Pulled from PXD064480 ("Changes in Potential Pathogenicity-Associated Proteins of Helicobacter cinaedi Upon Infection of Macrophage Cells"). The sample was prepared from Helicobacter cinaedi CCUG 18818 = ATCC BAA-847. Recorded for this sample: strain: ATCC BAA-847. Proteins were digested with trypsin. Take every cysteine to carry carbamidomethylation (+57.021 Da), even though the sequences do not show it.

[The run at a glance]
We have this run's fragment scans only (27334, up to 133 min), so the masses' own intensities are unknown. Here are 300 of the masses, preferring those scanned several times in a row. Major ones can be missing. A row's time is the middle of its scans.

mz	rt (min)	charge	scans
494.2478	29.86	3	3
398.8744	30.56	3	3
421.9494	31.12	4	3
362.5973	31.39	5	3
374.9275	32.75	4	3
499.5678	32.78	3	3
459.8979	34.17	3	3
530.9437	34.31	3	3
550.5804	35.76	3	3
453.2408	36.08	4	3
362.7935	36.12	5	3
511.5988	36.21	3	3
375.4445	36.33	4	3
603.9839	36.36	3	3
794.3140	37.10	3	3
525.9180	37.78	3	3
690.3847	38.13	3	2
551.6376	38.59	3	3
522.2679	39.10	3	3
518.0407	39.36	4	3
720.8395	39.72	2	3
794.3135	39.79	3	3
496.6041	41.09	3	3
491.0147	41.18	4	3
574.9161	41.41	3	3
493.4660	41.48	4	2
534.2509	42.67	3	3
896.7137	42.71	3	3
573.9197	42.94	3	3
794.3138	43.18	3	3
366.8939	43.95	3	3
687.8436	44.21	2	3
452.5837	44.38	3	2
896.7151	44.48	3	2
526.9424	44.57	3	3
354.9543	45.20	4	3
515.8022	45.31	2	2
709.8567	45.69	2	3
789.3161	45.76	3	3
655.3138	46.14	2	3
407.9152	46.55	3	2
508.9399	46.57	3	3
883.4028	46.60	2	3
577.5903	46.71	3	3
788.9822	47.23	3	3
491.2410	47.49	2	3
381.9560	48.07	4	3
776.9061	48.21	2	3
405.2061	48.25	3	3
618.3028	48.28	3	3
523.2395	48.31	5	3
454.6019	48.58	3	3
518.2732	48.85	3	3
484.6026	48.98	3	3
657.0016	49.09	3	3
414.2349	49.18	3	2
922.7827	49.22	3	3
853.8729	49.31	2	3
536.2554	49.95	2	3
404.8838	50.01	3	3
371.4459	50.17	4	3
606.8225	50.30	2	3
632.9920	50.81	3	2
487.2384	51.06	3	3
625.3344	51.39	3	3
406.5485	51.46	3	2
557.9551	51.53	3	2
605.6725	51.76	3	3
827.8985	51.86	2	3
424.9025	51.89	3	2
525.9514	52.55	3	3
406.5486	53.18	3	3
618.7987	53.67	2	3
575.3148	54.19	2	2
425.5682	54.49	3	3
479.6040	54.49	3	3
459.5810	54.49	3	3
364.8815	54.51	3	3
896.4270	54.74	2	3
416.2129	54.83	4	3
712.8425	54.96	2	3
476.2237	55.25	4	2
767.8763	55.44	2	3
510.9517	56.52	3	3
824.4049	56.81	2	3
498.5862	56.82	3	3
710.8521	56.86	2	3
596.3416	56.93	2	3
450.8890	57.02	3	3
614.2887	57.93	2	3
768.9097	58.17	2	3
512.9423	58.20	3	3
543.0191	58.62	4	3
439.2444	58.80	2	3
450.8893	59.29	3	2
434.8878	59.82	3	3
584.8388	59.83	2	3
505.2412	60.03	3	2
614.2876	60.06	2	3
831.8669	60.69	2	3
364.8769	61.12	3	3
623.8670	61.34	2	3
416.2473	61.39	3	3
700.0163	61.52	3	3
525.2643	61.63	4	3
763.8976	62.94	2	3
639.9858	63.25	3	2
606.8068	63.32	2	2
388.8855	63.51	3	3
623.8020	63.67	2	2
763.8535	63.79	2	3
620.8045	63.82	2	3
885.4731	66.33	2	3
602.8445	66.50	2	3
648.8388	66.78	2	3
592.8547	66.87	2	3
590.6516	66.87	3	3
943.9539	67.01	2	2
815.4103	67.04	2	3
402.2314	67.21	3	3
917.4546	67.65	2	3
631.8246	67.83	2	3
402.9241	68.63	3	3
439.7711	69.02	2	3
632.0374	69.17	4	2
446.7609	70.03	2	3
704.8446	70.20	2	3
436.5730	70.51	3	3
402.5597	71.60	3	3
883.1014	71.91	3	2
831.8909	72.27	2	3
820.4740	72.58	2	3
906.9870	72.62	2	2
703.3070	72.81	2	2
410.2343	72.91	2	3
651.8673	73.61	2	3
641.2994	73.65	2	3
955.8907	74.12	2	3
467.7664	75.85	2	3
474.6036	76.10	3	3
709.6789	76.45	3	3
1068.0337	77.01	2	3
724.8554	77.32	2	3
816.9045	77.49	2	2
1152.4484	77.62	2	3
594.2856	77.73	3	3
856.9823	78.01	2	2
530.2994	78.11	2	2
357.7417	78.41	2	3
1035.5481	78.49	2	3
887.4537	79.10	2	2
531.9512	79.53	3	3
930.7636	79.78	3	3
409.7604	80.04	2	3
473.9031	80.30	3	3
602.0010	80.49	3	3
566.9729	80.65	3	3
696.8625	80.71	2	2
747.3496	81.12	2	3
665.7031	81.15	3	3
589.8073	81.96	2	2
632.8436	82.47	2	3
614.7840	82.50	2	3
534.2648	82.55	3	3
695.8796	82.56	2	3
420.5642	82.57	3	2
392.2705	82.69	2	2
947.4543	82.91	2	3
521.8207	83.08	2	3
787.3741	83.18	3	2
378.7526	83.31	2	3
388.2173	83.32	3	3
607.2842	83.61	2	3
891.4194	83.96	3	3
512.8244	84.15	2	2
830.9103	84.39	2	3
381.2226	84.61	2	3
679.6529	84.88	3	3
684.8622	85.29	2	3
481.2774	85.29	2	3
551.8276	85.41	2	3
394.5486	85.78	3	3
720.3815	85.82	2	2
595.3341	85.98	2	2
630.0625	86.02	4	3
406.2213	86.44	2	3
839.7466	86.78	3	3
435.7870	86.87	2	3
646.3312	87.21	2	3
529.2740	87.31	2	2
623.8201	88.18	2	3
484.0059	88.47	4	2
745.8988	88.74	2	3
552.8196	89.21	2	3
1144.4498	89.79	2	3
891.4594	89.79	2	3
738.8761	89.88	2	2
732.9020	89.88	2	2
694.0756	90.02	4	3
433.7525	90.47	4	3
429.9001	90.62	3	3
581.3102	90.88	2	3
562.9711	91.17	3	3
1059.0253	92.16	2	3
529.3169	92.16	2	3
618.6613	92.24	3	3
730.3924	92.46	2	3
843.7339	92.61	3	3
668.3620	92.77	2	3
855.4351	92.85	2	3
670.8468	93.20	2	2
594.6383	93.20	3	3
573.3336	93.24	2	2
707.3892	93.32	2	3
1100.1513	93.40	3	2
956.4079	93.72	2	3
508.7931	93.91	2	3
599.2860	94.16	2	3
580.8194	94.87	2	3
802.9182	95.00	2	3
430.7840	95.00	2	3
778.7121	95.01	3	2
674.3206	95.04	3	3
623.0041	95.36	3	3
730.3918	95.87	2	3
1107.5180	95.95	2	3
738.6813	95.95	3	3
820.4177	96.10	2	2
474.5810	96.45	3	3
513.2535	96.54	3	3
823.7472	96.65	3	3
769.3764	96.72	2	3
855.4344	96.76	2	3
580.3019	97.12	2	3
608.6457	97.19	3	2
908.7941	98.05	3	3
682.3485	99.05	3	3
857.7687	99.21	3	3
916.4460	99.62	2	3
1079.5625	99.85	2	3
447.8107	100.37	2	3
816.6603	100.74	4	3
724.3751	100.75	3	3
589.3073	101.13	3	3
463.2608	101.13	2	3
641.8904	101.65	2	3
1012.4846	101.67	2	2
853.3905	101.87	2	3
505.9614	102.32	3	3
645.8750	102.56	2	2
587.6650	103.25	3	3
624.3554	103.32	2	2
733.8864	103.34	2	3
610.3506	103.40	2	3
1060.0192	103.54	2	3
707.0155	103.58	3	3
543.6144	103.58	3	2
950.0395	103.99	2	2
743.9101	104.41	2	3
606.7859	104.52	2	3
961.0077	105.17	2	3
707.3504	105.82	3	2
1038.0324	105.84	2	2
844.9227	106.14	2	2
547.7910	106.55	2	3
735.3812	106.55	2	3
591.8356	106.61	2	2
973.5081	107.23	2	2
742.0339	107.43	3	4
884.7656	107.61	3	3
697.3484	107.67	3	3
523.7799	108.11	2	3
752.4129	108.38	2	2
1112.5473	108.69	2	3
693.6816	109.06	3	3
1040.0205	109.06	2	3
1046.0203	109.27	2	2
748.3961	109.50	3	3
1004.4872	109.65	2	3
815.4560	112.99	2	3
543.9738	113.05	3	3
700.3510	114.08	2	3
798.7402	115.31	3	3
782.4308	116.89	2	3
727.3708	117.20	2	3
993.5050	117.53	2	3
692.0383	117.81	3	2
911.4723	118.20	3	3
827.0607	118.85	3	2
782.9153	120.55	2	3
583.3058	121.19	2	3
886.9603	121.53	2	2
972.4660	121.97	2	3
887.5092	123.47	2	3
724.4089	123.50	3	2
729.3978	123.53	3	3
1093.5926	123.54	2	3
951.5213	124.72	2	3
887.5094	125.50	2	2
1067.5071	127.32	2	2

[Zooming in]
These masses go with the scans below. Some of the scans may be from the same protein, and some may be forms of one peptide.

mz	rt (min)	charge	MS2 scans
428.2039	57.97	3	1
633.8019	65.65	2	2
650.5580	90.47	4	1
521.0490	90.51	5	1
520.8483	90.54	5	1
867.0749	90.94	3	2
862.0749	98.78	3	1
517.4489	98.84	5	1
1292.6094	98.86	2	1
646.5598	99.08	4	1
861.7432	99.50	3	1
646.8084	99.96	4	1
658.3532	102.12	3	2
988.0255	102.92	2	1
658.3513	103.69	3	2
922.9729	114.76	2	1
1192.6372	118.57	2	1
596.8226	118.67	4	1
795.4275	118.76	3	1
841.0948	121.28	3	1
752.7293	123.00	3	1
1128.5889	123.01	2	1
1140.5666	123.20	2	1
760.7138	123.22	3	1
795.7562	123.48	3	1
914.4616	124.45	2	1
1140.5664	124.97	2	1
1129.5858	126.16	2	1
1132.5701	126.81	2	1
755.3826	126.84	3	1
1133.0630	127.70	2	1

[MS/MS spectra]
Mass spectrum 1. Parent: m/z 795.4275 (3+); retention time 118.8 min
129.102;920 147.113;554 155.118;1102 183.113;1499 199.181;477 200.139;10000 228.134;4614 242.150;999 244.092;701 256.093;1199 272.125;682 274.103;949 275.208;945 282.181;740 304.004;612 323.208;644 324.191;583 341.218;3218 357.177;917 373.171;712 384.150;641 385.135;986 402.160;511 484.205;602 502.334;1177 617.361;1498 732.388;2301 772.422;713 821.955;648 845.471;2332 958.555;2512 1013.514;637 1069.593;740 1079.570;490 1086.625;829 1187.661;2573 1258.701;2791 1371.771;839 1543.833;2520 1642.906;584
Ranking: {"NLLQDSAVGDIATQLIDDNIKK": "99%"}
From: Truncated flagellin modification protein (pseA, A0AAI8QFV6)
Fragment ions: y1-H2O+ (129.102), y1+ (147.113), a2+ (200.139), b2+ (228.134), int. LQ (242.150), int. QD (244.092), int. DSA-H2O (256.093), int. VGD (272.125), int. DSA (274.103), y2+ (275.208), b3-H2O+ (323.208), b3-NH3+ (324.191), b3+ (341.218), int. LQD (357.177), int. DSAV (373.171), int. QDSA (402.160), y4+ (502.334), y5+ (617.361), y6+ (732.388), y14++ (772.422), y15++ (821.955), y7+ (845.471), y8+ (958.555), y9-NH3+ (1069.593), y9+ (1086.625), y10+ (1187.661), y11+ (1258.701), y12+ (1371.771), y14+ (1543.833), y15+ (1642.906)

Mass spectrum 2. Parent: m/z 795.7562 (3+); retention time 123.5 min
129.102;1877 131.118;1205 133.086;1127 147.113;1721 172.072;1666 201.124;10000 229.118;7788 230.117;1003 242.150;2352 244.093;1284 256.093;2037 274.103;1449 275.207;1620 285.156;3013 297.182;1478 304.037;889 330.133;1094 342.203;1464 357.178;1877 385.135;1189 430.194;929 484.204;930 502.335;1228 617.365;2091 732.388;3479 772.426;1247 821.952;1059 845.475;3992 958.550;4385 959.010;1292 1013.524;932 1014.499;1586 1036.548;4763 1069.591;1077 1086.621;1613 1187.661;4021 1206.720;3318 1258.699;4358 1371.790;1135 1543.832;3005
Relative to scan 1, the neutral mass is about 0.99 Da heavier. The peaks in common include scan 1's y8+, y9+, y10+, y11+, y12+, y14+, y14++ and y15++. Shifted by that mass: scan 1's b2+ to 229.118, b3+ to 342.203.
Ranking: {"N[Deamidated]LLQDSAVGDIATQLIDDNIKK": "98%"}
From: Truncated flagellin modification protein (pseA, A0AAI8QFV6)
Fragment ions: y1-H2O+ (129.102), y1+ (147.113), a2+ (201.124), b2+ (229.118), int. LQ (242.150), int. QD (244.093), int. DSA-H2O (256.093), int. DSA (274.103), y2+ (275.207), b3+ (342.203), int. LQD (357.178), y4+ (502.335), y5+ (617.365), y6+ (732.388), y14++ (772.426), y15++ (821.952), y7+ (845.475), y8+ (958.550), y19-H2O++ (1013.524), y9-NH3+ (1069.591), y9+ (1086.621), y10+ (1187.661), y11+ (1258.699), y12+ (1371.790), y14+ (1543.832)

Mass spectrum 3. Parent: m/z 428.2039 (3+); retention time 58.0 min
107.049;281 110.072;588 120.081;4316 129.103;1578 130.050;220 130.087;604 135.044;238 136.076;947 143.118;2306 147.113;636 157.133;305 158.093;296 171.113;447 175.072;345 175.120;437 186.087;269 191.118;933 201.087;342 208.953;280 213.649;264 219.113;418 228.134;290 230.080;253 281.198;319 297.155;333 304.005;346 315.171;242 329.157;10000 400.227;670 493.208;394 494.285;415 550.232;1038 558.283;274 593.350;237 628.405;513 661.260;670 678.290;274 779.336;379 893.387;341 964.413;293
Ranking: {"DSYM[Oxidation]LVHVM[Oxidation]R": "50%", "none of these": "50%"}
From: Truncated flagellin modification protein (pseA, A0AAI8QFV6), if the peptide is right
Fragment ions: immonium H (110.072), immonium Y (136.076), y1-NH3+ (158.093), a2+ (175.072), y1+ (175.120), y4-CH4SO+ (494.285), y4+ (558.283), y5-CH4SO+ (593.350)

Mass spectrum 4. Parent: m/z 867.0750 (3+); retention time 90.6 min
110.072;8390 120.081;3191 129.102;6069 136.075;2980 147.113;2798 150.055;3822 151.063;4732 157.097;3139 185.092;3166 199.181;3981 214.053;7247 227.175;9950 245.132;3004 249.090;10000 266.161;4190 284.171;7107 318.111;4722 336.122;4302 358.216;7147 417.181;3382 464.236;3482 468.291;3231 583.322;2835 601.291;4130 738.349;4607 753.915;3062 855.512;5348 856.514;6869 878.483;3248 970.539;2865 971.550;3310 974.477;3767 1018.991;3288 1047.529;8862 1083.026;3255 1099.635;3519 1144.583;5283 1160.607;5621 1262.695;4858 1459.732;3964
Ranking: {"TM[Oxidation]SVESFDQVDSIGLHVHHWMK": "90%"}
From: Truncated flagellin modification protein (pseA, A0AAI8QFV6)
Fragment ions: immonium H (110.072), immonium F (120.081), y1-H2O+ (129.102), y1+ (147.113), b2-CH4SO+ (185.092), b2+ (249.090), b3-H2O+ (318.111), b3+ (336.122), b4-H2O+ (417.181), y3+ (464.236), y4+ (601.291), y5+ (738.349), y7+ (974.477), y18++ (1083.026), y9+ (1144.583), y12+ (1459.732)

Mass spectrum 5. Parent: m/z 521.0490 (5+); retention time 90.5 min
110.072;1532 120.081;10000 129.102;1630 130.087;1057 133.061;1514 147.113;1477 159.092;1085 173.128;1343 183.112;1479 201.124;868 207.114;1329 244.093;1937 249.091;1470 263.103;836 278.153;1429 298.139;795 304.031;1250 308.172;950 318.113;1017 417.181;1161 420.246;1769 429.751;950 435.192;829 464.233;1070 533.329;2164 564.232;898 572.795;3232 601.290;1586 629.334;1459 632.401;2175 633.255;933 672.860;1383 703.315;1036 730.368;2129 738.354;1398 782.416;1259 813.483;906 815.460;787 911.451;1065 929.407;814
Ranking: {"TM[Oxidation]SVESFDQVDSIGLHVHHWMK as its M+2 isotope": "99%"}
From: Truncated flagellin modification protein (pseA, A0AAI8QFV6)
Fragment ions: immonium H (110.072), immonium F (120.081), y1-H2O+ (129.102), y1-NH3+ (130.087), y1+ (147.113), immonium W (159.092), int. SI-CO (173.128), int. SI-H2O (183.112), int. SI (201.124), int. DQ (244.093), b2+ (249.091), int. FD (263.103), y2+ (278.153), int. GLH (308.172), b3-H2O+ (318.113), b4-H2O+ (417.181), b4+ (435.192), y3+ (464.233), b5+ (564.232), y9++ (572.795), y4+ (601.290), y10++ (629.334), b6-H2O+ (633.255), y11++ (672.860), y12++ (730.368), y5+ (738.354)

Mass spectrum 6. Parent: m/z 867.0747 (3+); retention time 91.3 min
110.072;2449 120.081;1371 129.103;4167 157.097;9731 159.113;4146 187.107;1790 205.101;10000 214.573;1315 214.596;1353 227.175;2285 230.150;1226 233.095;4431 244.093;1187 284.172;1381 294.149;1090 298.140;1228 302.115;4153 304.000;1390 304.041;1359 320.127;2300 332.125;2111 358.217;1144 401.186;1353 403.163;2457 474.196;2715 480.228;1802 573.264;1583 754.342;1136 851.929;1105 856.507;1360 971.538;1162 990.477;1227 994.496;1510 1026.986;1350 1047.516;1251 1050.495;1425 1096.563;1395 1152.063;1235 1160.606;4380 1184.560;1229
Ranking: {"TMSVESFDQVDSIGLHVHHWM[Oxidation]K": "90%"}
From: Truncated flagellin modification protein (pseA, A0AAI8QFV6)
Fragment ions: immonium H (110.072), immonium F (120.081), y1-H2O+ (129.103), a2+ (205.101), y2-CH4SO+ (230.150), b2+ (233.095), y2+ (294.149), b3-H2O+ (302.115), b3+ (320.127), b4-H2O+ (401.186), y3+ (480.228), y5+ (754.342), y14++ (851.929), y7+ (990.477)

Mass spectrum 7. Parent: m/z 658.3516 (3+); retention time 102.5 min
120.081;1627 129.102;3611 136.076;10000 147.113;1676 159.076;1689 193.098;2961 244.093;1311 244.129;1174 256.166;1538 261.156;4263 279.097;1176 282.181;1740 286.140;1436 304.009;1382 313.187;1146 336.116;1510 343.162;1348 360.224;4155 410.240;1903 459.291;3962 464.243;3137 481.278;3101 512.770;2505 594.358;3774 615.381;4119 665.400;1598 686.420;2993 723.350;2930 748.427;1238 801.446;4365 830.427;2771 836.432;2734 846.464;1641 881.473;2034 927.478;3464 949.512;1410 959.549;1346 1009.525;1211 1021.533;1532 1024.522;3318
Ranking: {"KQDFGFILPPPQSELEK": "90%"}
From: Truncated flagellin modification protein (pseA, A0AAI8QFV6)
Fragment ions: immonium F (120.081), y1-H2O+ (129.102), y1+ (147.113), y8++ (464.243), y9++ (512.770), b6+ (723.350), y7+ (830.427), b7+ (836.432), y8+ (927.478), b8+ (949.512)
Further peaks fit a co-eluting peptide: APLAQIATNAGYDAGVVVNK [z=3] - y2+ (261.156), b3+ (282.181), y3+ (360.224), y4+ (459.291), b5+ (481.278), b6+ (594.358), y6+ (615.381), b7+ (665.400), y7+ (686.420), y8+ (801.446), y10+ (1021.533)

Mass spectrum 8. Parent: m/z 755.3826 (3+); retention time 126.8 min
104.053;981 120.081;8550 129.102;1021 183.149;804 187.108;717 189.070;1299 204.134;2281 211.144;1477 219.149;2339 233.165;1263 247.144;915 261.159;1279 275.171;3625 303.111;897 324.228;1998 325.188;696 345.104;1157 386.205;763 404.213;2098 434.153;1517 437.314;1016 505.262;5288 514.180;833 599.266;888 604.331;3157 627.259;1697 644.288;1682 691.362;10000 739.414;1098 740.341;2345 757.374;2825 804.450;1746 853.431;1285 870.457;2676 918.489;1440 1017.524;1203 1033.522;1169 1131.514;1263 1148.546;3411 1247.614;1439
Ranking: {"MGMNPLLLFVDDNLSVTEAGK": "99%"}
From: Truncated flagellin modification protein (pseA, A0AAI8QFV6)
Fragment ions: immonium M (104.053), immonium F (120.081), y1-H2O+ (129.102), int. PL-CO (183.149), y2-NH3+ (187.108), b2+ (189.070), y2+ (204.134), int. PL (211.144), int. FV-CO (219.149), int. LF-CO (233.165), int. FV (247.144), int. LF (261.159), y3+ (275.171), int. GMN (303.111), int. PLL (324.228), int. NPL (325.188), int. DDN (345.104), y4-H2O+ (386.205), y4+ (404.213), b4+ (434.153), int. PLLL (437.314), y5+ (505.262), b5-NH3+ (514.180), y6+ (604.331), b6-NH3+ (627.259), b6+ (644.288), y7+ (691.362), b7-NH3+ (740.341), b7+ (757.374), y8+ (804.450), b8-NH3+ (853.431), b8+ (870.457), y9+ (918.489), b9+ (1017.524), y10+ (1033.522), y11-NH3+ (1131.514), y11+ (1148.546), y12+ (1247.614)

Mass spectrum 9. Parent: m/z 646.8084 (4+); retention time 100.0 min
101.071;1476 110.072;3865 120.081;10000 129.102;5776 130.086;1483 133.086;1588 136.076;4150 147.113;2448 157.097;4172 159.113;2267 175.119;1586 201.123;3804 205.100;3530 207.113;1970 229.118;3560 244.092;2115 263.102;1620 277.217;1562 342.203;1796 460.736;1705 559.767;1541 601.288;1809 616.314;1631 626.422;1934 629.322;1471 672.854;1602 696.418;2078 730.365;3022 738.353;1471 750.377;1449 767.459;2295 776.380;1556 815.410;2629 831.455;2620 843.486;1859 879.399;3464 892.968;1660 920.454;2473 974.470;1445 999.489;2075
Ranking: {"TMSVESFDQVDSIGLHVHHWMK as its M+1 isotope": "90%"}
From: Truncated flagellin modification protein (pseA, A0AAI8QFV6)
Fragment ions: immonium Q (101.071), immonium H (110.072), immonium F (120.081), y1-H2O+ (129.102), y1-NH3+ (130.086), y1+ (147.113), a2+ (205.100), y4+ (601.288), y11++ (672.854), y12++ (730.365), y5+ (738.353), y7+ (974.470)

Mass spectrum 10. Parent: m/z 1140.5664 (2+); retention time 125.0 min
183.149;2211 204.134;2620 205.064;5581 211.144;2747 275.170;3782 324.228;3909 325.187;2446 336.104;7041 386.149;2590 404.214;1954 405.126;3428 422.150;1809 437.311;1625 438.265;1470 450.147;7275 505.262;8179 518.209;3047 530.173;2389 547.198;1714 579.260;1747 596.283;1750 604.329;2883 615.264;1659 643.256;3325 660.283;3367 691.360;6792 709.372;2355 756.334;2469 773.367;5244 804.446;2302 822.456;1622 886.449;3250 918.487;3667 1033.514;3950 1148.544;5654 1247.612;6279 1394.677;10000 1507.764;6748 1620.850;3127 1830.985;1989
Against scan 8, the neutral mass is about 15.99 Da heavier. Recurring here: that scan's y3+, y4+, y5+, y6+, y7+, y8+, y9+ and y11+. Moved by the same mass: that scan's b2+ to 205.064, b4+ to 450.147, b6+ to 660.283, b7+ to 773.367, b8+ to 886.449.
Ranking: {"M[Oxidation]GMNPLLLFVDDNLSVTEAGK": "95%"}
From: Truncated flagellin modification protein (pseA, A0AAI8QFV6)
Fragment ions: int. PL-CO (183.149), y2+ (204.134), b2+ (205.064), int. PL (211.144), y3+ (275.170), int. PLL (324.228), int. NPL (325.187), b3+ (336.104), b4-CH4SO+ (386.149), y4+ (404.214), a4+ (422.150), int. PLLL (437.311), b4+ (450.147), y5+ (505.262), b5-NH3+ (530.173), b5+ (547.198), b6-CH4SO+ (596.283), y6+ (604.329), b6-NH3+ (643.256), b6+ (660.283), y7+ (691.360), b7-CH4SO+ (709.372), b7-NH3+ (756.334), b7+ (773.367), y8+ (804.446), b8-CH4SO+ (822.456), b8+ (886.449), y9+ (918.487), b9+ (1033.514), y11+ (1148.544), b11+ (1247.612), y13+ (1394.677), y14+ (1507.764), y15+ (1620.850), y17+ (1830.985)

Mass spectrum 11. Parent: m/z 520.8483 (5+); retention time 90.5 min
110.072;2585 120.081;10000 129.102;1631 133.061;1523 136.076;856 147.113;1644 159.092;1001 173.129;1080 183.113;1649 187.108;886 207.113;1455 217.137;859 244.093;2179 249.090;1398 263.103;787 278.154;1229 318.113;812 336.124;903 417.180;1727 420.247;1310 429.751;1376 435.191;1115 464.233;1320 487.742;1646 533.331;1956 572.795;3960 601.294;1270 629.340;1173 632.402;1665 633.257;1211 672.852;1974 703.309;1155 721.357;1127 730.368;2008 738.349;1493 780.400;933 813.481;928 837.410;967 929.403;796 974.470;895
Ranking: {"TM[Oxidation]SVESFDQVDSIGLHVHHWMK as its M+1 isotope": "99%"}
From: Truncated flagellin modification protein (pseA, A0AAI8QFV6)
Fragment ions: immonium H (110.072), immonium F (120.081), y1-H2O+ (129.102), y1+ (147.113), immonium W (159.092), int. SV (187.108), int. DQ (244.093), b2+ (249.090), int. FD (263.103), y2+ (278.154), b3-H2O+ (318.113), b3+ (336.124), b4-H2O+ (417.180), b4+ (435.191), y3+ (464.233), y7++ (487.742), y9++ (572.795), y4+ (601.294), y10++ (629.340), b6-H2O+ (633.257), y11++ (672.852), y12-H2O++ (721.357), y12++ (730.368), y5+ (738.349), y6+ (837.410), y7+ (974.470)

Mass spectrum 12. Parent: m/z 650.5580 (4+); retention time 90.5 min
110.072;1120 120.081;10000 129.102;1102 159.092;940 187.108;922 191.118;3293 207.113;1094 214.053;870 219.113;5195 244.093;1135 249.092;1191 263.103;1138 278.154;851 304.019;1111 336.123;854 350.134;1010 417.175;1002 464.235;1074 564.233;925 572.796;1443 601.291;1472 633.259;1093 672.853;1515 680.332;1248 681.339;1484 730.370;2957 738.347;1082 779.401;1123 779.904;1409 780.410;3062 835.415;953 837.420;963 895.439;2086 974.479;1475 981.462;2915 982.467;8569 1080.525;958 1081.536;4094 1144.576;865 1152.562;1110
The same neutral mass as scan 4, in a different charge state and at about the same time. Recurring here: that scan's b2+, b3+, y3+, y4+, y5+, y7+ and y9+.
Ranking: {"TM[Oxidation]SVESFDQVDSIGLHVHHWMK": "99%"}
From: Truncated flagellin modification protein (pseA, A0AAI8QFV6)
Fragment ions: immonium H (110.072), immonium F (120.081), y1-H2O+ (129.102), immonium W (159.092), int. SV (187.108), int. DQ (244.093), b2+ (249.092), int. FD (263.103), y2+ (278.154), b3+ (336.123), int. SFD (350.134), b4-H2O+ (417.175), y3+ (464.235), b5+ (564.233), y9++ (572.796), y4+ (601.291), b6-H2O+ (633.259), y11++ (672.853), y12++ (730.370), y5+ (738.347), y13++ (779.904), y14-NH3++ (835.415), y6+ (837.420), y7+ (974.479), y9+ (1144.576)

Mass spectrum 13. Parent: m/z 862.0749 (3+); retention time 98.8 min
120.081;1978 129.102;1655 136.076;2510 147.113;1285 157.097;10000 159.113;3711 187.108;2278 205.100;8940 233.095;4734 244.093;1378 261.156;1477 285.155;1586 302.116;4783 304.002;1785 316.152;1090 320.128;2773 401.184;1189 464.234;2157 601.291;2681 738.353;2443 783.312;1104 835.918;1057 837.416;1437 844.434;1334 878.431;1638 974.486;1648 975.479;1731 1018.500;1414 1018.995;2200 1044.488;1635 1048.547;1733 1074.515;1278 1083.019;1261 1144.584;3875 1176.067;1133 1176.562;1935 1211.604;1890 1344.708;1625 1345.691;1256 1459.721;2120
Ranking: {"TMSVESFDQVDSIGLHVHHWMK as its M+1 isotope": "99%"}
From: Truncated flagellin modification protein (pseA, A0AAI8QFV6)
Fragment ions: immonium F (120.081), y1-H2O+ (129.102), y1+ (147.113), int. SV-CO (159.113), int. SV (187.108), a2+ (205.100), b2+ (233.095), int. DQ (244.093), b3-H2O+ (302.116), int. SVE (316.152), b3+ (320.128), b4-H2O+ (401.184), y3+ (464.234), y4+ (601.291), y5+ (738.353), y6+ (837.416), y7+ (974.486), y17++ (1018.500), y17++ isotope (1018.995), y18-NH3++ (1074.515), y18++ (1083.019), y9+ (1144.584), y20++ (1176.067), y20++ isotope (1176.562), y11+ (1344.708), y12+ (1459.721)

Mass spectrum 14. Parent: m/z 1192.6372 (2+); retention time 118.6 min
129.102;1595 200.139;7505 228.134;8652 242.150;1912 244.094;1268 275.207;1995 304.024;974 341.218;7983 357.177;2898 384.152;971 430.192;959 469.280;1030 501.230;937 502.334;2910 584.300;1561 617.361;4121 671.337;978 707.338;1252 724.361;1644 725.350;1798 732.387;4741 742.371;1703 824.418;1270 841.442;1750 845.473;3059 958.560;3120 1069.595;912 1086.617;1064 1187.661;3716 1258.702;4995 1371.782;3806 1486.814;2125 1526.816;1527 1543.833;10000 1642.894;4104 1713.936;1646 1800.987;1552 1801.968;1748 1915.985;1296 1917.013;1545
Same neutral mass as scan 1, in a different charge state and at about the same time. The peaks in common include that scan's y7+, y8+, y9+, y10+, y11+, y12+, y14+ and y15+.
Ranking: {"NLLQDSAVGDIATQLIDDNIKK": "99%"}
From: Truncated flagellin modification protein (pseA, A0AAI8QFV6)
Fragment ions: y1-H2O+ (129.102), a2+ (200.139), b2+ (228.134), int. LQ (242.150), int. QD (244.094), y2+ (275.207), b3+ (341.218), int. LQD (357.177), b4+ (469.280), y4+ (502.334), b5+ (584.300), y5+ (617.361), b6+ (671.337), b7-H2O+ (724.361), b7-NH3+ (725.350), y6+ (732.387), b7+ (742.371), b8-NH3+ (824.418), b8+ (841.442), y7+ (845.473), y8+ (958.560), y9-NH3+ (1069.595), y9+ (1086.617), y10+ (1187.661), y11+ (1258.702), y12+ (1371.782), y13+ (1486.814), y14-NH3+ (1526.816), y14+ (1543.833), y15+ (1642.894), y16+ (1713.936), y18+ (1915.985)

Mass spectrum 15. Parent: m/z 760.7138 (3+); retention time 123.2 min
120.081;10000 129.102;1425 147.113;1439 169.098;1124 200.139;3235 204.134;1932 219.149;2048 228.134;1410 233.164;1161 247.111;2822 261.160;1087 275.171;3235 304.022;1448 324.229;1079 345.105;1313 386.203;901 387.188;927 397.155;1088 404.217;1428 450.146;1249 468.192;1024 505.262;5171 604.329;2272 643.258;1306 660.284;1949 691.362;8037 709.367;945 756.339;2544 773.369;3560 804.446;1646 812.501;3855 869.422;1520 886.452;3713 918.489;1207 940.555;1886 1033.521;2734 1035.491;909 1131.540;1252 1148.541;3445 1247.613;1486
The same neutral mass as scan 10, at another charge, but 2 min earlier. The peaks in common include scan 10's y3+, y4+, y5+, y6+, y7+, y8+, y9+ and y11+.
Ranking: {"M[Oxidation]GMNPLLLFVDDNLSVTEAGK": "65%", "MGM[Oxidation]NPLLLFVDDNLSVTEAGK": "30%"}
From: Truncated flagellin modification protein (pseA, A0AAI8QFV6)
Fragment ions, taking the likeliest candidate: immonium F (120.081), y1-H2O+ (129.102), y1+ (147.113), int. NL-CO (200.139), y2+ (204.134), int. NL (228.134), int. LF-CO (233.164), int. LF (261.160), y3+ (275.171), int. PLL (324.229), int. DDN (345.105), y4-H2O+ (386.203), y4-NH3+ (387.188), y4+ (404.217), b4+ (450.146), y5+ (505.262), y6+ (604.329), b6-NH3+ (643.258), b6+ (660.284), y7+ (691.362), b7-CH4SO+ (709.367), b7-NH3+ (756.339), b7+ (773.369), y8+ (804.446), b8-NH3+ (869.422), b8+ (886.452), y9+ (918.489), b9+ (1033.521), y11+ (1148.541), b11+ (1247.613)

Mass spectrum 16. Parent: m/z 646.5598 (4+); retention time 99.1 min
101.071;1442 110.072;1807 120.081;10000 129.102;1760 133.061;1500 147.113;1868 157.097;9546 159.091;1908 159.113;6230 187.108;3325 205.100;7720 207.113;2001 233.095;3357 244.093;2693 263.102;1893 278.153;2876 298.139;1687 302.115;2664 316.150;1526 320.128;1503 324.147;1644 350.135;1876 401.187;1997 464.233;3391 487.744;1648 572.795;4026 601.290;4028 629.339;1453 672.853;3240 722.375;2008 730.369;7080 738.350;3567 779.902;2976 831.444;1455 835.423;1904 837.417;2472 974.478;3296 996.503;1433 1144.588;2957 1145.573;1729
Against scan 6, the neutral mass is about 15.99 Da lighter. Shared peaks include that scan's b2+ and b3+. Shifted by that mass: scan 6's y2+ to 278.153, y3+ to 464.233, y5+ to 738.350, y7+ to 974.478.
Ranking: {"TMSVESFDQVDSIGLHVHHWMK": "99%"}
From: Truncated flagellin modification protein (pseA, A0AAI8QFV6)
Fragment ions: immonium Q (101.071), immonium H (110.072), immonium F (120.081), y1-H2O+ (129.102), y1+ (147.113), immonium W (159.091), int. SV-CO (159.113), int. SV (187.108), a2+ (205.100), b2+ (233.095), int. DQ (244.093), int. FD (263.102), y2+ (278.153), int. SVE-H2O (298.139), b3-H2O+ (302.115), int. SVE (316.150), b3+ (320.128), int. HW (324.147), int. SFD (350.135), b4-H2O+ (401.187), y3+ (464.233), y7++ (487.744), y9++ (572.795), y4+ (601.290), y10++ (629.339), y11++ (672.853), y12++ (730.369), y5+ (738.350), y13++ (779.902), y14-NH3++ (835.423), y6+ (837.417), y7+ (974.478), y9+ (1144.588)

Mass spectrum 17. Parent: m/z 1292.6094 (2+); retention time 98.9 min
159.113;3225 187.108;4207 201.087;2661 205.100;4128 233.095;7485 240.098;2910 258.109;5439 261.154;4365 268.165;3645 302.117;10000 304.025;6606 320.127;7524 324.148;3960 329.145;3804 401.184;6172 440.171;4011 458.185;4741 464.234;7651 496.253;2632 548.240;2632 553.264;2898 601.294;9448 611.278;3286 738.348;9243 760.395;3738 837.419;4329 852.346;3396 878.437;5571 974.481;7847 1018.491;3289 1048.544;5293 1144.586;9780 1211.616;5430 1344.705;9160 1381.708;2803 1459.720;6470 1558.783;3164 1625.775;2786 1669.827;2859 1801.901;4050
Ranking: {"TMSVESFDQVDSIGLHVHHWMK as its M+1 isotope": "99%"}
From: Truncated flagellin modification protein (pseA, A0AAI8QFV6)
Fragment ions: int. SV-CO (159.113), int. SV (187.108), a2+ (205.100), b2+ (233.095), b3-H2O+ (302.117), b3+ (320.127), int. HW (324.148), b4-H2O+ (401.184), y3+ (464.234), b5+ (548.240), y4+ (601.294), y5+ (738.348), y6+ (837.419), y7+ (974.481), y17++ (1018.491), y9+ (1144.586), y11+ (1344.705), y12+ (1459.720), y13+ (1558.783), y14-NH3+ (1669.827), y15+ (1801.901)

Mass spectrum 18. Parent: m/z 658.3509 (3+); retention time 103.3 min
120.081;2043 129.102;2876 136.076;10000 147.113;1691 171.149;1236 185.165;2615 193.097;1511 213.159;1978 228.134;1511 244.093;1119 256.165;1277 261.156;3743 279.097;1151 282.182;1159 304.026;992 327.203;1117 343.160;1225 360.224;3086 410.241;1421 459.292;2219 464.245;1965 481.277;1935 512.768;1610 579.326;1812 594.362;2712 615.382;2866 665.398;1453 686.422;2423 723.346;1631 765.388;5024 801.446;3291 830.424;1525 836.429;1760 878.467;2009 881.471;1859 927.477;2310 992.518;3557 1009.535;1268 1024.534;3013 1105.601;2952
Same precursor as scan 7. Recurring here: that scan's b6+, b7+, y1+, y7+, y8+, y8++ and y9++.
Ranking: {"KQDFGFILPPPQSELEK": "90%"}
From: Truncated flagellin modification protein (pseA, A0AAI8QFV6)
Fragment ions: b2-H2O++ (120.081), y1-H2O+ (129.102), y1+ (147.113), y8++ (464.245), y9++ (512.768), b6+ (723.346), y7+ (830.424), b7+ (836.429), y8+ (927.477), y9+ (1024.534)
Further peaks fit a co-eluting peptide: APLAQIATNAGYDAGVVVNK [z=3] - y2+ (261.156), b3+ (282.182), y3+ (360.224), y4+ (459.292), b5+ (481.277), b6+ (594.362), y6+ (615.382), b7+ (665.398), y7+ (686.422), y8+ (801.446)

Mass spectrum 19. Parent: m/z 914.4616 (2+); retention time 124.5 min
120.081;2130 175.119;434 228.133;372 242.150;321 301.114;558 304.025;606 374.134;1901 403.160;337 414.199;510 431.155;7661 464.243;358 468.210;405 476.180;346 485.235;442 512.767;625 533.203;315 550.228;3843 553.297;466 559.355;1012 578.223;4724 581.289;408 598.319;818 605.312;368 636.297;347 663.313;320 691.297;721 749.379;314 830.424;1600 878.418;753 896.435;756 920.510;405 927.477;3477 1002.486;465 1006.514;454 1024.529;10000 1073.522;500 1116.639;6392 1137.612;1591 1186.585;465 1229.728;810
Relative to scan 18, the neutral mass is about 145.12 Da lighter. The peaks in common include scan 18's y7+, y8+, y8++, y9+ and y9++. Moved by the same mass: that scan's b6+ to 578.223 (b5+ here).
Ranking: {"[Gln->pyro-Glu]-QDFGFILPPPQSELEK": "99%"}
From: Truncated flagellin modification protein (pseA, A0AAI8QFV6)
Fragment ions: immonium F (120.081), b3+ (374.134), a4+ (403.160), b4+ (431.155), y8++ (464.243), y9++ (512.767), a5+ (550.228), b5+ (578.223), y5+ (605.312), int. PPPQSE (636.297), y7+ (830.424), y8+ (927.477), y9-H2O+ (1006.514), y9+ (1024.529), y10+ (1137.612)
Further peaks fit a co-eluting peptide: AIGENLIPVFVDTGLLR [z=2] - y1+ (175.119), b3+ (242.150), b5+ (485.235), y5+ (559.355), b6+ (598.319), y10+ (1116.639), y11+ (1229.728)

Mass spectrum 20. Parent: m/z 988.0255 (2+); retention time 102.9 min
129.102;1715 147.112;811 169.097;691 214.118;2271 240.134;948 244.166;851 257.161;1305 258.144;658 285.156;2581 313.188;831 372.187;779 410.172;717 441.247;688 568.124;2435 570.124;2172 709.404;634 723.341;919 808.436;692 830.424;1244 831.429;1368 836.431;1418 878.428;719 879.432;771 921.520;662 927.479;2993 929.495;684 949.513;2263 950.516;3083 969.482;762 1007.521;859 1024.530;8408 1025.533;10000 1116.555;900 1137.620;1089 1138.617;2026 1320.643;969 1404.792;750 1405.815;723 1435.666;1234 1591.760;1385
Ranking: {"KQDFGFILPPPQSELEK as its M+2 isotope": "99%"}
From: Truncated flagellin modification protein (pseA, A0AAI8QFV6)
Fragment ions: y1-H2O+ (129.102), y1+ (147.112), b2-NH3+ (240.134), b2+ (257.161), y2-H2O+ (258.144), b3+ (372.187), b6+ (723.341), a7+ (808.436), y7+ (830.424), y7+ isotope (831.429), b7+ (836.431), a8+ (921.520), y8+ (927.479), b8+ (949.513), b8+ isotope (950.516), y9+ (1024.530), y9+ isotope (1025.533), y10+ (1137.620), y10+ isotope (1138.617)

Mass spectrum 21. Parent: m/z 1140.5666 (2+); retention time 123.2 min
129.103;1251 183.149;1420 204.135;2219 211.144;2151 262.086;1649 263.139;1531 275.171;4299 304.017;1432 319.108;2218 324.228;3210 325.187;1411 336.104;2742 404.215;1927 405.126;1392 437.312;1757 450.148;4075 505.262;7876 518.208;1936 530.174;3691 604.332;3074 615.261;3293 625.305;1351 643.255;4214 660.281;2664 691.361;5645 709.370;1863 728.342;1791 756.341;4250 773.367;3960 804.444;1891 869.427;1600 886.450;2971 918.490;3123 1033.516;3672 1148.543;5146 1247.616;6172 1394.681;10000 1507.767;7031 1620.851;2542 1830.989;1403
The same precursor as scan 10, but 2 min earlier. Shared peaks include scan 10's y7+, y8+, y9+, y11+, y13+, y14+, y15+ and y17+.
Ranking: {"M[Oxidation]GMNPLLLFVDDNLSVTEAGK": "55%", "MGM[Oxidation]NPLLLFVDDNLSVTEAGK": "45%"}
From: Truncated flagellin modification protein (pseA, A0AAI8QFV6)
Fragment ions, taking the likeliest candidate: y1-H2O+ (129.103), int. PL-CO (183.149), y2+ (204.135), int. PL (211.144), y3+ (275.171), int. PLL (324.228), int. NPL (325.187), b3+ (336.104), y4+ (404.215), int. PLLL (437.312), b4+ (450.148), y5+ (505.262), b5-NH3+ (530.174), y6+ (604.332), b6-NH3+ (643.255), b6+ (660.281), y7+ (691.361), b7-CH4SO+ (709.370), b7-NH3+ (756.341), b7+ (773.367), y8+ (804.444), b8-NH3+ (869.427), b8+ (886.450), y9+ (918.490), b9+ (1033.516), y11+ (1148.543), b11+ (1247.616), y13+ (1394.681), y14+ (1507.767), y15+ (1620.851), y17+ (1830.989)

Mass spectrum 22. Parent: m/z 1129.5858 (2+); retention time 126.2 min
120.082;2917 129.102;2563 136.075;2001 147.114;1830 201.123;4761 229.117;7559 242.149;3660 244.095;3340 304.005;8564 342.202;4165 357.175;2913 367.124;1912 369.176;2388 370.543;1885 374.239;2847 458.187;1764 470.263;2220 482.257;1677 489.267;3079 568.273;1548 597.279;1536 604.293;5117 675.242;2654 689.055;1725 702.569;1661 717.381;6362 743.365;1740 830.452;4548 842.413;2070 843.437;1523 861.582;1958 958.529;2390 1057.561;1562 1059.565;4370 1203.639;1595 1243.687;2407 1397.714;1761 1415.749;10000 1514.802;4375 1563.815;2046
Ranking: {"N[Deamidated]LLQDSAVGDIATQLIDDNIK as its M+1 isotope": "90%"}
From: Truncated flagellin modification protein (pseA, A0AAI8QFV6)
Fragment ions: y1-H2O+ (129.102), y1+ (147.114), a2+ (201.123), b2+ (229.117), int. LQ (242.149), int. QD (244.095), b3+ (342.202), int. LQD (357.175), y3+ (374.239), int. IDDN (458.187), b4+ (470.263), y4+ (489.267), y5+ (604.293), y6+ (717.381), b7+ (743.365), y7+ (830.452), b8+ (842.413), y8+ (958.529), y9+ (1059.565), y11+ (1243.687), y13-H2O+ (1397.714), y13+ (1415.749), y14+ (1514.802)

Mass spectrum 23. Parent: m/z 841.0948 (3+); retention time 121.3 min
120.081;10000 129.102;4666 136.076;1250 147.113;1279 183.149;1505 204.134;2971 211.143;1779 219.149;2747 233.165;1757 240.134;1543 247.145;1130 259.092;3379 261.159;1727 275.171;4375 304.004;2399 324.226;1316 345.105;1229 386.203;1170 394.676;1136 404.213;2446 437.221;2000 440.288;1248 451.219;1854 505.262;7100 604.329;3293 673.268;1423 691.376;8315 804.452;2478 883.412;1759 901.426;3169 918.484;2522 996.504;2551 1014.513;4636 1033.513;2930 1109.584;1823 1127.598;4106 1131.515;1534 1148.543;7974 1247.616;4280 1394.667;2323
Compared with scan 8, this peptide measures about 257.14 Da heavier. Recurring here: scan 8's y4+, y5+, y6+, y8+, y9+, y10+, y11+ and y12+. Shifted by that mass: scan 8's b6+ to 901.426 (b8+ here), b7+ to 1014.513 (b9+ here), b8+ to 1127.598 (b10+ here).
Ranking: {"EKMGMNPLLLFVDDNLSVTEAGK": "99%"}
From: Truncated flagellin modification protein (pseA, A0AAI8QFV6)
Fragment ions: immonium F (120.081), y1-H2O+ (129.102), y1+ (147.113), int. PL-CO (183.149), y2+ (204.134), int. PL (211.143), int. FV-CO (219.149), int. LF-CO (233.165), b2-H2O+ (240.134), int. FV (247.145), int. LF (261.159), y3+ (275.171), int. PLL (324.226), int. DDN (345.105), y4-H2O+ (386.203), b7++ (394.676), y4+ (404.213), b8++ (451.219), y5+ (505.262), y6+ (604.329), b6-H2O+ (673.268), y8+ (804.452), b8-H2O+ (883.412), b8+ (901.426), y9+ (918.484), b9-H2O+ (996.504), b9+ (1014.513), y10+ (1033.513), b10-H2O+ (1109.584), b10+ (1127.598), y11-NH3+ (1131.515), y11+ (1148.543), y12+ (1247.616), y13+ (1394.667)

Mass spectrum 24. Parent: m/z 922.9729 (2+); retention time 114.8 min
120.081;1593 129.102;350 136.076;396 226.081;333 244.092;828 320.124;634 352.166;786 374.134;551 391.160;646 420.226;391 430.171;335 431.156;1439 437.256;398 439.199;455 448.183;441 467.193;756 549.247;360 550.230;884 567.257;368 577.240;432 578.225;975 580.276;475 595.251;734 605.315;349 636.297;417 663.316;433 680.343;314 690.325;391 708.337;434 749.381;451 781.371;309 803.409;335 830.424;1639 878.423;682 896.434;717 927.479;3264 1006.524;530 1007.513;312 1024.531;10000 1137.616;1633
Relative to scan 19, the neutral mass is about 17.02 Da heavier. Recurring here: scan 19's y5+, y7+, y8+, y9+ and y10+. Moved by the same mass: that scan's b3+ to 391.160, b4+ to 448.183, b5+ to 595.251.
Ranking: {"QDFGFILPPPQSELEK": "99%"}
From: Truncated flagellin modification protein (pseA, A0AAI8QFV6)
Fragment ions: immonium F (120.081), y1-H2O+ (129.102), b2-H2O+ (226.081), b2+ (244.092), int. DFG (320.124), int. FGF (352.166), b3-NH3+ (374.134), b3+ (391.160), int. PPPQ (420.226), b4-H2O+ (430.171), b4-NH3+ (431.156), b4+ (448.183), int. DFGF (467.193), a5+ (567.257), b5-H2O+ (577.240), b5-NH3+ (578.225), b5+ (595.251), y5+ (605.315), int. PPPQSE (636.297), a6+ (680.343), b6-H2O+ (690.325), b6+ (708.337), b7-H2O+ (803.409), y7+ (830.424), y8+ (927.479), y9-H2O+ (1006.524), y9-NH3+ (1007.513), y9+ (1024.531), y10+ (1137.616)

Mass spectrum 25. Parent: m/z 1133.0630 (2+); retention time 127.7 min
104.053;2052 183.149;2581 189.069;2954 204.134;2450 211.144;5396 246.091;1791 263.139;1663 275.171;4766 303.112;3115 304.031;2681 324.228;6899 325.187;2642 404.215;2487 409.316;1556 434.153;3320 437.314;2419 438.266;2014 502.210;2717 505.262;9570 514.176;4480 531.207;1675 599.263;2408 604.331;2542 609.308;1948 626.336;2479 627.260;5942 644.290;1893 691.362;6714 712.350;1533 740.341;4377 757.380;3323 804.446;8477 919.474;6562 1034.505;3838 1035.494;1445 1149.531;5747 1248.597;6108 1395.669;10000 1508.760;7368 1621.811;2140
Compared with scan 8, the neutral mass is about 0.99 Da heavier. The peaks in common include that scan's b7+, y2+, y3+, y4+, y5+, y6+, y7+ and y8+. Shifted by that mass: scan 8's y9+ to 919.474, y10+ to 1034.505, y11+ to 1149.531, y12+ to 1248.597.
Ranking: {"MGMNPLLLFVDDN[Deamidated]LSVTEAGK": "99%"}
From: Truncated flagellin modification protein (pseA, A0AAI8QFV6)
Fragment ions: immonium M (104.053), int. PL-CO (183.149), b2+ (189.069), y2+ (204.134), int. PL (211.144), int. MN (246.091), y3+ (275.171), int. GMN (303.112), int. PLL (324.228), int. NPL (325.187), y4+ (404.215), b4+ (434.153), int. PLLL (437.314), y5+ (505.262), b5-NH3+ (514.176), b5+ (531.207), y6+ (604.331), b6-NH3+ (627.260), b6+ (644.290), y7+ (691.362), b7-NH3+ (740.341), b7+ (757.380), y8+ (804.446), y9+ (919.474), y10+ (1034.505), y11+ (1149.531), y12+ (1248.597), y13+ (1395.669), y14+ (1508.760)

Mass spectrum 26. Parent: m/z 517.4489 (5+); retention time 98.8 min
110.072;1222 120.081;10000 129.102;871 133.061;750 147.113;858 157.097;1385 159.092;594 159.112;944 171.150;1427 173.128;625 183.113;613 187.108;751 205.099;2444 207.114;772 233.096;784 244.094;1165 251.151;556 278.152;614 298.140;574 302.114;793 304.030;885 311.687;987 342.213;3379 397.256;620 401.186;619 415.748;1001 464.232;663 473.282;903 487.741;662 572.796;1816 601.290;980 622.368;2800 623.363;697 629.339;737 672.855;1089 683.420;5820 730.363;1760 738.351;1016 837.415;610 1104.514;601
The same neutral mass as scan 16, in a different charge state and at about the same time. The peaks in common include scan 16's y4+, y5+, y6+, y7++, y9++, y10++, y11++ and y12++.
Ranking: {"TMSVESFDQVDSIGLHVHHWMK": "99%"}
From: Truncated flagellin modification protein (pseA, A0AAI8QFV6)
Fragment ions: immonium H (110.072), immonium F (120.081), y1-H2O+ (129.102), y1+ (147.113), immonium W (159.092), int. SV-CO (159.112), int. SV (187.108), a2+ (205.099), b2+ (233.096), int. DQ (244.094), int. LH (251.151), y2+ (278.152), b3-H2O+ (302.114), b4-H2O+ (401.186), y3+ (464.232), y7++ (487.741), y9++ (572.796), y4+ (601.290), y10++ (629.339), y11++ (672.855), y12++ (730.363), y5+ (738.351), y6+ (837.415)

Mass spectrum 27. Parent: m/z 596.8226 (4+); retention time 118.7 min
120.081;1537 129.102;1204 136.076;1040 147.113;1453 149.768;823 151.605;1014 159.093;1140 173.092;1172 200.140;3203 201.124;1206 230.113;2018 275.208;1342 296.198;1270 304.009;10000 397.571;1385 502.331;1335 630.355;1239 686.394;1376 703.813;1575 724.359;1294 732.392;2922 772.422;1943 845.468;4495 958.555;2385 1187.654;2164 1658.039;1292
Same neutral mass as scan 1, at another charge and at about the same time. Shared peaks include that scan's y1+, y2+, y4+, y6+, y7+, y8+, y10+ and y14++.
Ranking: {"NLLQDSAVGDIATQLIDDNIKK": "90%"}
From: Truncated flagellin modification protein (pseA, A0AAI8QFV6)
Fragment ions: y1-H2O+ (129.102), y1+ (147.113), int. AT (173.092), a2+ (200.140), int. TQ (230.113), y2+ (275.208), y4+ (502.331), y12++ (686.394), b7-H2O+ (724.359), y6+ (732.392), y14++ (772.422), y7+ (845.468), y8+ (958.555), y10+ (1187.654)

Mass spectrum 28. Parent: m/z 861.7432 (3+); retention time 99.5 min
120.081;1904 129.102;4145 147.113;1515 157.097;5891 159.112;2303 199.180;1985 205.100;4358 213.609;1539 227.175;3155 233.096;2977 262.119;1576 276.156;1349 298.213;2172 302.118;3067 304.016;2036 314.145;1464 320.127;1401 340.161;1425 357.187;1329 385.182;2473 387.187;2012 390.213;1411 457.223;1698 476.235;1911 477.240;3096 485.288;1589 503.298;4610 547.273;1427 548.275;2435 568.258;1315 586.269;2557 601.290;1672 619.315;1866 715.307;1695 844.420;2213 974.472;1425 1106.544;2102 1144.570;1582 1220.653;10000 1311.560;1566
The same neutral mass as scan 26, in a different charge state. Shared peaks include that scan's b2+, y1+ and y4+.
Ranking: {"TMSVESFDQVDSIGLHVHHWMK": "90%"}
From: Truncated flagellin modification protein (pseA, A0AAI8QFV6)
Fragment ions: immonium F (120.081), y1-H2O+ (129.102), y1+ (147.113), a2+ (205.100), b2+ (233.096), b3-H2O+ (302.118), b3+ (320.127), y4+ (601.290), y7+ (974.472), y9+ (1144.570)

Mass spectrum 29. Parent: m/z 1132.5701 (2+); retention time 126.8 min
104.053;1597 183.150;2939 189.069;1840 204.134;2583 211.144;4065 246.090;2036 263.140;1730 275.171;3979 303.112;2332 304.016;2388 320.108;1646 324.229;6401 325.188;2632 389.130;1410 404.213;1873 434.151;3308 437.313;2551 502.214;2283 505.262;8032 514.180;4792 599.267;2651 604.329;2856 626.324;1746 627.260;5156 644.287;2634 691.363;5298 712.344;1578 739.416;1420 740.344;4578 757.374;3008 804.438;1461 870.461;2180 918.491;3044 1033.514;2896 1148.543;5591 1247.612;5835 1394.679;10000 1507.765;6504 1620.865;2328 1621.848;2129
Same neutral mass as scan 8, at another charge and at about the same time. The peaks in common include scan 8's y5+, y6+, y7+, y8+, y9+, y10+, y11+ and y12+.
Ranking: {"MGMNPLLLFVDDNLSVTEAGK": "99%"}
From: Truncated flagellin modification protein (pseA, A0AAI8QFV6)
Fragment ions: immonium M (104.053), int. PL-CO (183.150), b2+ (189.069), y2+ (204.134), int. PL (211.144), int. MN (246.090), y3+ (275.171), int. GMN (303.112), b3+ (320.108), int. PLL (324.229), int. NPL (325.188), y4+ (404.213), b4+ (434.151), int. PLLL (437.313), y5+ (505.262), b5-NH3+ (514.180), y6+ (604.329), b6-NH3+ (627.260), b6+ (644.287), y7+ (691.363), b7-NH3+ (740.344), b7+ (757.374), y8+ (804.438), b8+ (870.461), y9+ (918.491), y10+ (1033.514), y11+ (1148.543), y12+ (1247.612), y13+ (1394.679), y14+ (1507.765)

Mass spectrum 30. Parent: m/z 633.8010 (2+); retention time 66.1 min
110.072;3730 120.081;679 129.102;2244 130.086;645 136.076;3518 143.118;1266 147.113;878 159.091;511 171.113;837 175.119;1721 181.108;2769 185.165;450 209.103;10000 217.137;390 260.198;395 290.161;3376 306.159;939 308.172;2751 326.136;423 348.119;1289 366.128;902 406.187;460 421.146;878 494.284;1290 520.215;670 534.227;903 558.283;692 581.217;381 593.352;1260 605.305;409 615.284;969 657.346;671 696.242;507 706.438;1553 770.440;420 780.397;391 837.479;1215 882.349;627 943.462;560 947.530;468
Ranking: {"DSYMLVHVM[Oxidation]R": "98%"}
From: Truncated flagellin modification protein (pseA, A0AAI8QFV6)
Fragment ions: immonium H (110.072), immonium Y (136.076), y1+ (175.119), b3-H2O+ (348.119), b3+ (366.128), y4-CH4SO+ (494.284), y4+ (558.283), y5-CH4SO+ (593.352), y5+ (657.346), y6-CH4SO+ (706.438), y6+ (770.440), y7-CH4SO+ (837.479)

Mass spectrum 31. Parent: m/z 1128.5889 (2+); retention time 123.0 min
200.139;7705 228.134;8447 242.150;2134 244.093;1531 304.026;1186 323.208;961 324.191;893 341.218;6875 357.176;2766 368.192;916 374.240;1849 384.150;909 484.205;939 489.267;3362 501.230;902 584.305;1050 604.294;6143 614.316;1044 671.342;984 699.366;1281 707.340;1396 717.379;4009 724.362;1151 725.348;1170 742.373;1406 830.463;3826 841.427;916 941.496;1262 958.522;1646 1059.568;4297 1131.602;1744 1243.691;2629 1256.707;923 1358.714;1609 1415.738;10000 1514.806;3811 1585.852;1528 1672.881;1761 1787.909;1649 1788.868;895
Compared with scan 14, this peptide measures about 128.10 Da lighter. Recurring here: scan 14's b2+, b3+, b5+, b6+ and b7+. Shifted by that mass: scan 14's y4+ to 374.240 (y3+ here), y5+ to 489.267 (y4+ here), y6+ to 604.294 (y5+ here), y7+ to 717.379 (y6+ here), y8+ to 830.463 (y7+ here).
Ranking: {"NLLQDSAVGDIATQLIDDNIK": "99%"}
From: Truncated flagellin modification protein (pseA, A0AAI8QFV6)
Fragment ions: a2+ (200.139), b2+ (228.134), int. LQ (242.150), int. QD (244.093), b3-H2O+ (323.208), b3-NH3+ (324.191), b3+ (341.218), int. LQD (357.176), y3+ (374.240), y4+ (489.267), b5+ (584.305), y5+ (604.294), b6+ (671.342), y6-H2O+ (699.366), y6+ (717.379), b7-H2O+ (724.362), b7-NH3+ (725.348), b7+ (742.373), y7+ (830.463), y8-NH3+ (941.496), y8+ (958.522), y9+ (1059.568), y11+ (1243.691), y12+ (1358.714), y13+ (1415.738), y14+ (1514.806), y15+ (1585.852), y16+ (1672.881), y17+ (1787.909)

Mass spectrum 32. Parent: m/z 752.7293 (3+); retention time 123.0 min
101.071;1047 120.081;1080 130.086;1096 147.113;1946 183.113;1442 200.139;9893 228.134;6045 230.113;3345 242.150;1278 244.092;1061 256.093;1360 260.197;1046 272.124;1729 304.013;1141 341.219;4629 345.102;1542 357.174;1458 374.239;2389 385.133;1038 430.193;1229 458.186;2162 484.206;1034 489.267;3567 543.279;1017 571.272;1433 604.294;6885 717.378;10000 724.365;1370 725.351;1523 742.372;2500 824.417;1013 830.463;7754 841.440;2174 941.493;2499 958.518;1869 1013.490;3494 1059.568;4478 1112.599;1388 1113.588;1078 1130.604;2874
The same neutral mass as scan 31, in a different charge state and at about the same time. Shared peaks include that scan's b7+, y3+, y4+, y5+, y6+, y7+, y8+ and y9+.
Ranking: {"NLLQDSAVGDIATQLIDDNIK": "99%"}
From: Truncated flagellin modification protein (pseA, A0AAI8QFV6)
Fragment ions: immonium Q (101.071), y1-NH3+ (130.086), y1+ (147.113), a2+ (200.139), b2+ (228.134), int. TQ (230.113), int. LQ (242.150), int. QD (244.092), y2+ (260.197), int. VGD (272.124), b3+ (341.219), int. DDN (345.102), int. LQD (357.174), y3+ (374.239), int. IDDN (458.186), y4+ (489.267), y5+ (604.294), y6+ (717.378), b7-H2O+ (724.365), b7-NH3+ (725.351), b7+ (742.372), b8-NH3+ (824.417), y7+ (830.463), b8+ (841.440), y8-NH3+ (941.493), y8+ (958.518), b10+ (1013.490), y9+ (1059.568), y10-H2O+ (1112.599), y10-NH3+ (1113.588), y10+ (1130.604)

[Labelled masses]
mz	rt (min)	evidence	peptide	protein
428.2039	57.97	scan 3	DSYM[Oxidation]LVHVM[Oxidation]R (only a guess)	pseA, if the peptide is right
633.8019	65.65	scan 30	DSYMLVHVM[Oxidation]R	pseA
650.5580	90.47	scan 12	TM[Oxidation]SVESFDQVDSIGLHVHHWMK	pseA
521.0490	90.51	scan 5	TM[Oxidation]SVESFDQVDSIGLHVHHWMK as its M+2 isotope	pseA
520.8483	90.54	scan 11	TM[Oxidation]SVESFDQVDSIGLHVHHWMK as its M+1 isotope	pseA
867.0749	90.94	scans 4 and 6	TM[Oxidation]SVESFDQVDSIGLHVHHWMK	pseA
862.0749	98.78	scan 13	TMSVESFDQVDSIGLHVHHWMK as its M+1 isotope	pseA
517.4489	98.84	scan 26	TMSVESFDQVDSIGLHVHHWMK	pseA
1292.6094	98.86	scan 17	TMSVESFDQVDSIGLHVHHWMK as its M+1 isotope	pseA
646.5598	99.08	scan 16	TMSVESFDQVDSIGLHVHHWMK	pseA
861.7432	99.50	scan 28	TMSVESFDQVDSIGLHVHHWMK	pseA
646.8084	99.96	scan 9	TMSVESFDQVDSIGLHVHHWMK as its M+1 isotope	pseA
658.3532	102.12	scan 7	KQDFGFILPPPQSELEK	pseA
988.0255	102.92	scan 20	KQDFGFILPPPQSELEK as its M+2 isotope	pseA
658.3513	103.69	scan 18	KQDFGFILPPPQSELEK	pseA
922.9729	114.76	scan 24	QDFGFILPPPQSELEK	pseA
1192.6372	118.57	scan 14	NLLQDSAVGDIATQLIDDNIKK	pseA
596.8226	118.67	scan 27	NLLQDSAVGDIATQLIDDNIKK	pseA
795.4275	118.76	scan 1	NLLQDSAVGDIATQLIDDNIKK	pseA
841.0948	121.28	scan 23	EKMGMNPLLLFVDDNLSVTEAGK	pseA
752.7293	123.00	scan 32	NLLQDSAVGDIATQLIDDNIK	pseA
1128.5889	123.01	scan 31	NLLQDSAVGDIATQLIDDNIK	pseA
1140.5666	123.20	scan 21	M[Oxidation]GMNPLLLFVDDNLSVTEAGK (site uncertain)	pseA
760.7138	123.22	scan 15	M[Oxidation]GMNPLLLFVDDNLSVTEAGK (site uncertain)	pseA
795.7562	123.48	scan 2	N[Deamidated]LLQDSAVGDIATQLIDDNIKK	pseA
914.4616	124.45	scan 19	[Gln->pyro-Glu]-QDFGFILPPPQSELEK	pseA
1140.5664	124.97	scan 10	M[Oxidation]GMNPLLLFVDDNLSVTEAGK	pseA
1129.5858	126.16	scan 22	N[Deamidated]LLQDSAVGDIATQLIDDNIK as its M+1 isotope	pseA
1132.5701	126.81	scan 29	MGMNPLLLFVDDNLSVTEAGK	pseA
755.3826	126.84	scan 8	MGMNPLLLFVDDNLSVTEAGK	pseA
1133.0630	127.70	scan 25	MGMNPLLLFVDDN[Deamidated]LSVTEAGK	pseA

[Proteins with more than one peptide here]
- Scans 1, 2, 4, 5, 6, 7, 8, 9, 10, 11, 12, 13, 14, 15, 16, 17, 18, 19, 20, 21, 22, 23, 24, 25, 26, 27, 28, 29, 30, 31 and 32: 8 peptides of Truncated flagellin modification protein (pseA, A0AAI8QFV6). These scans cover residues 71-103, 188-225 and 261-282 of its 369 residues. Scan 3 may belong here too.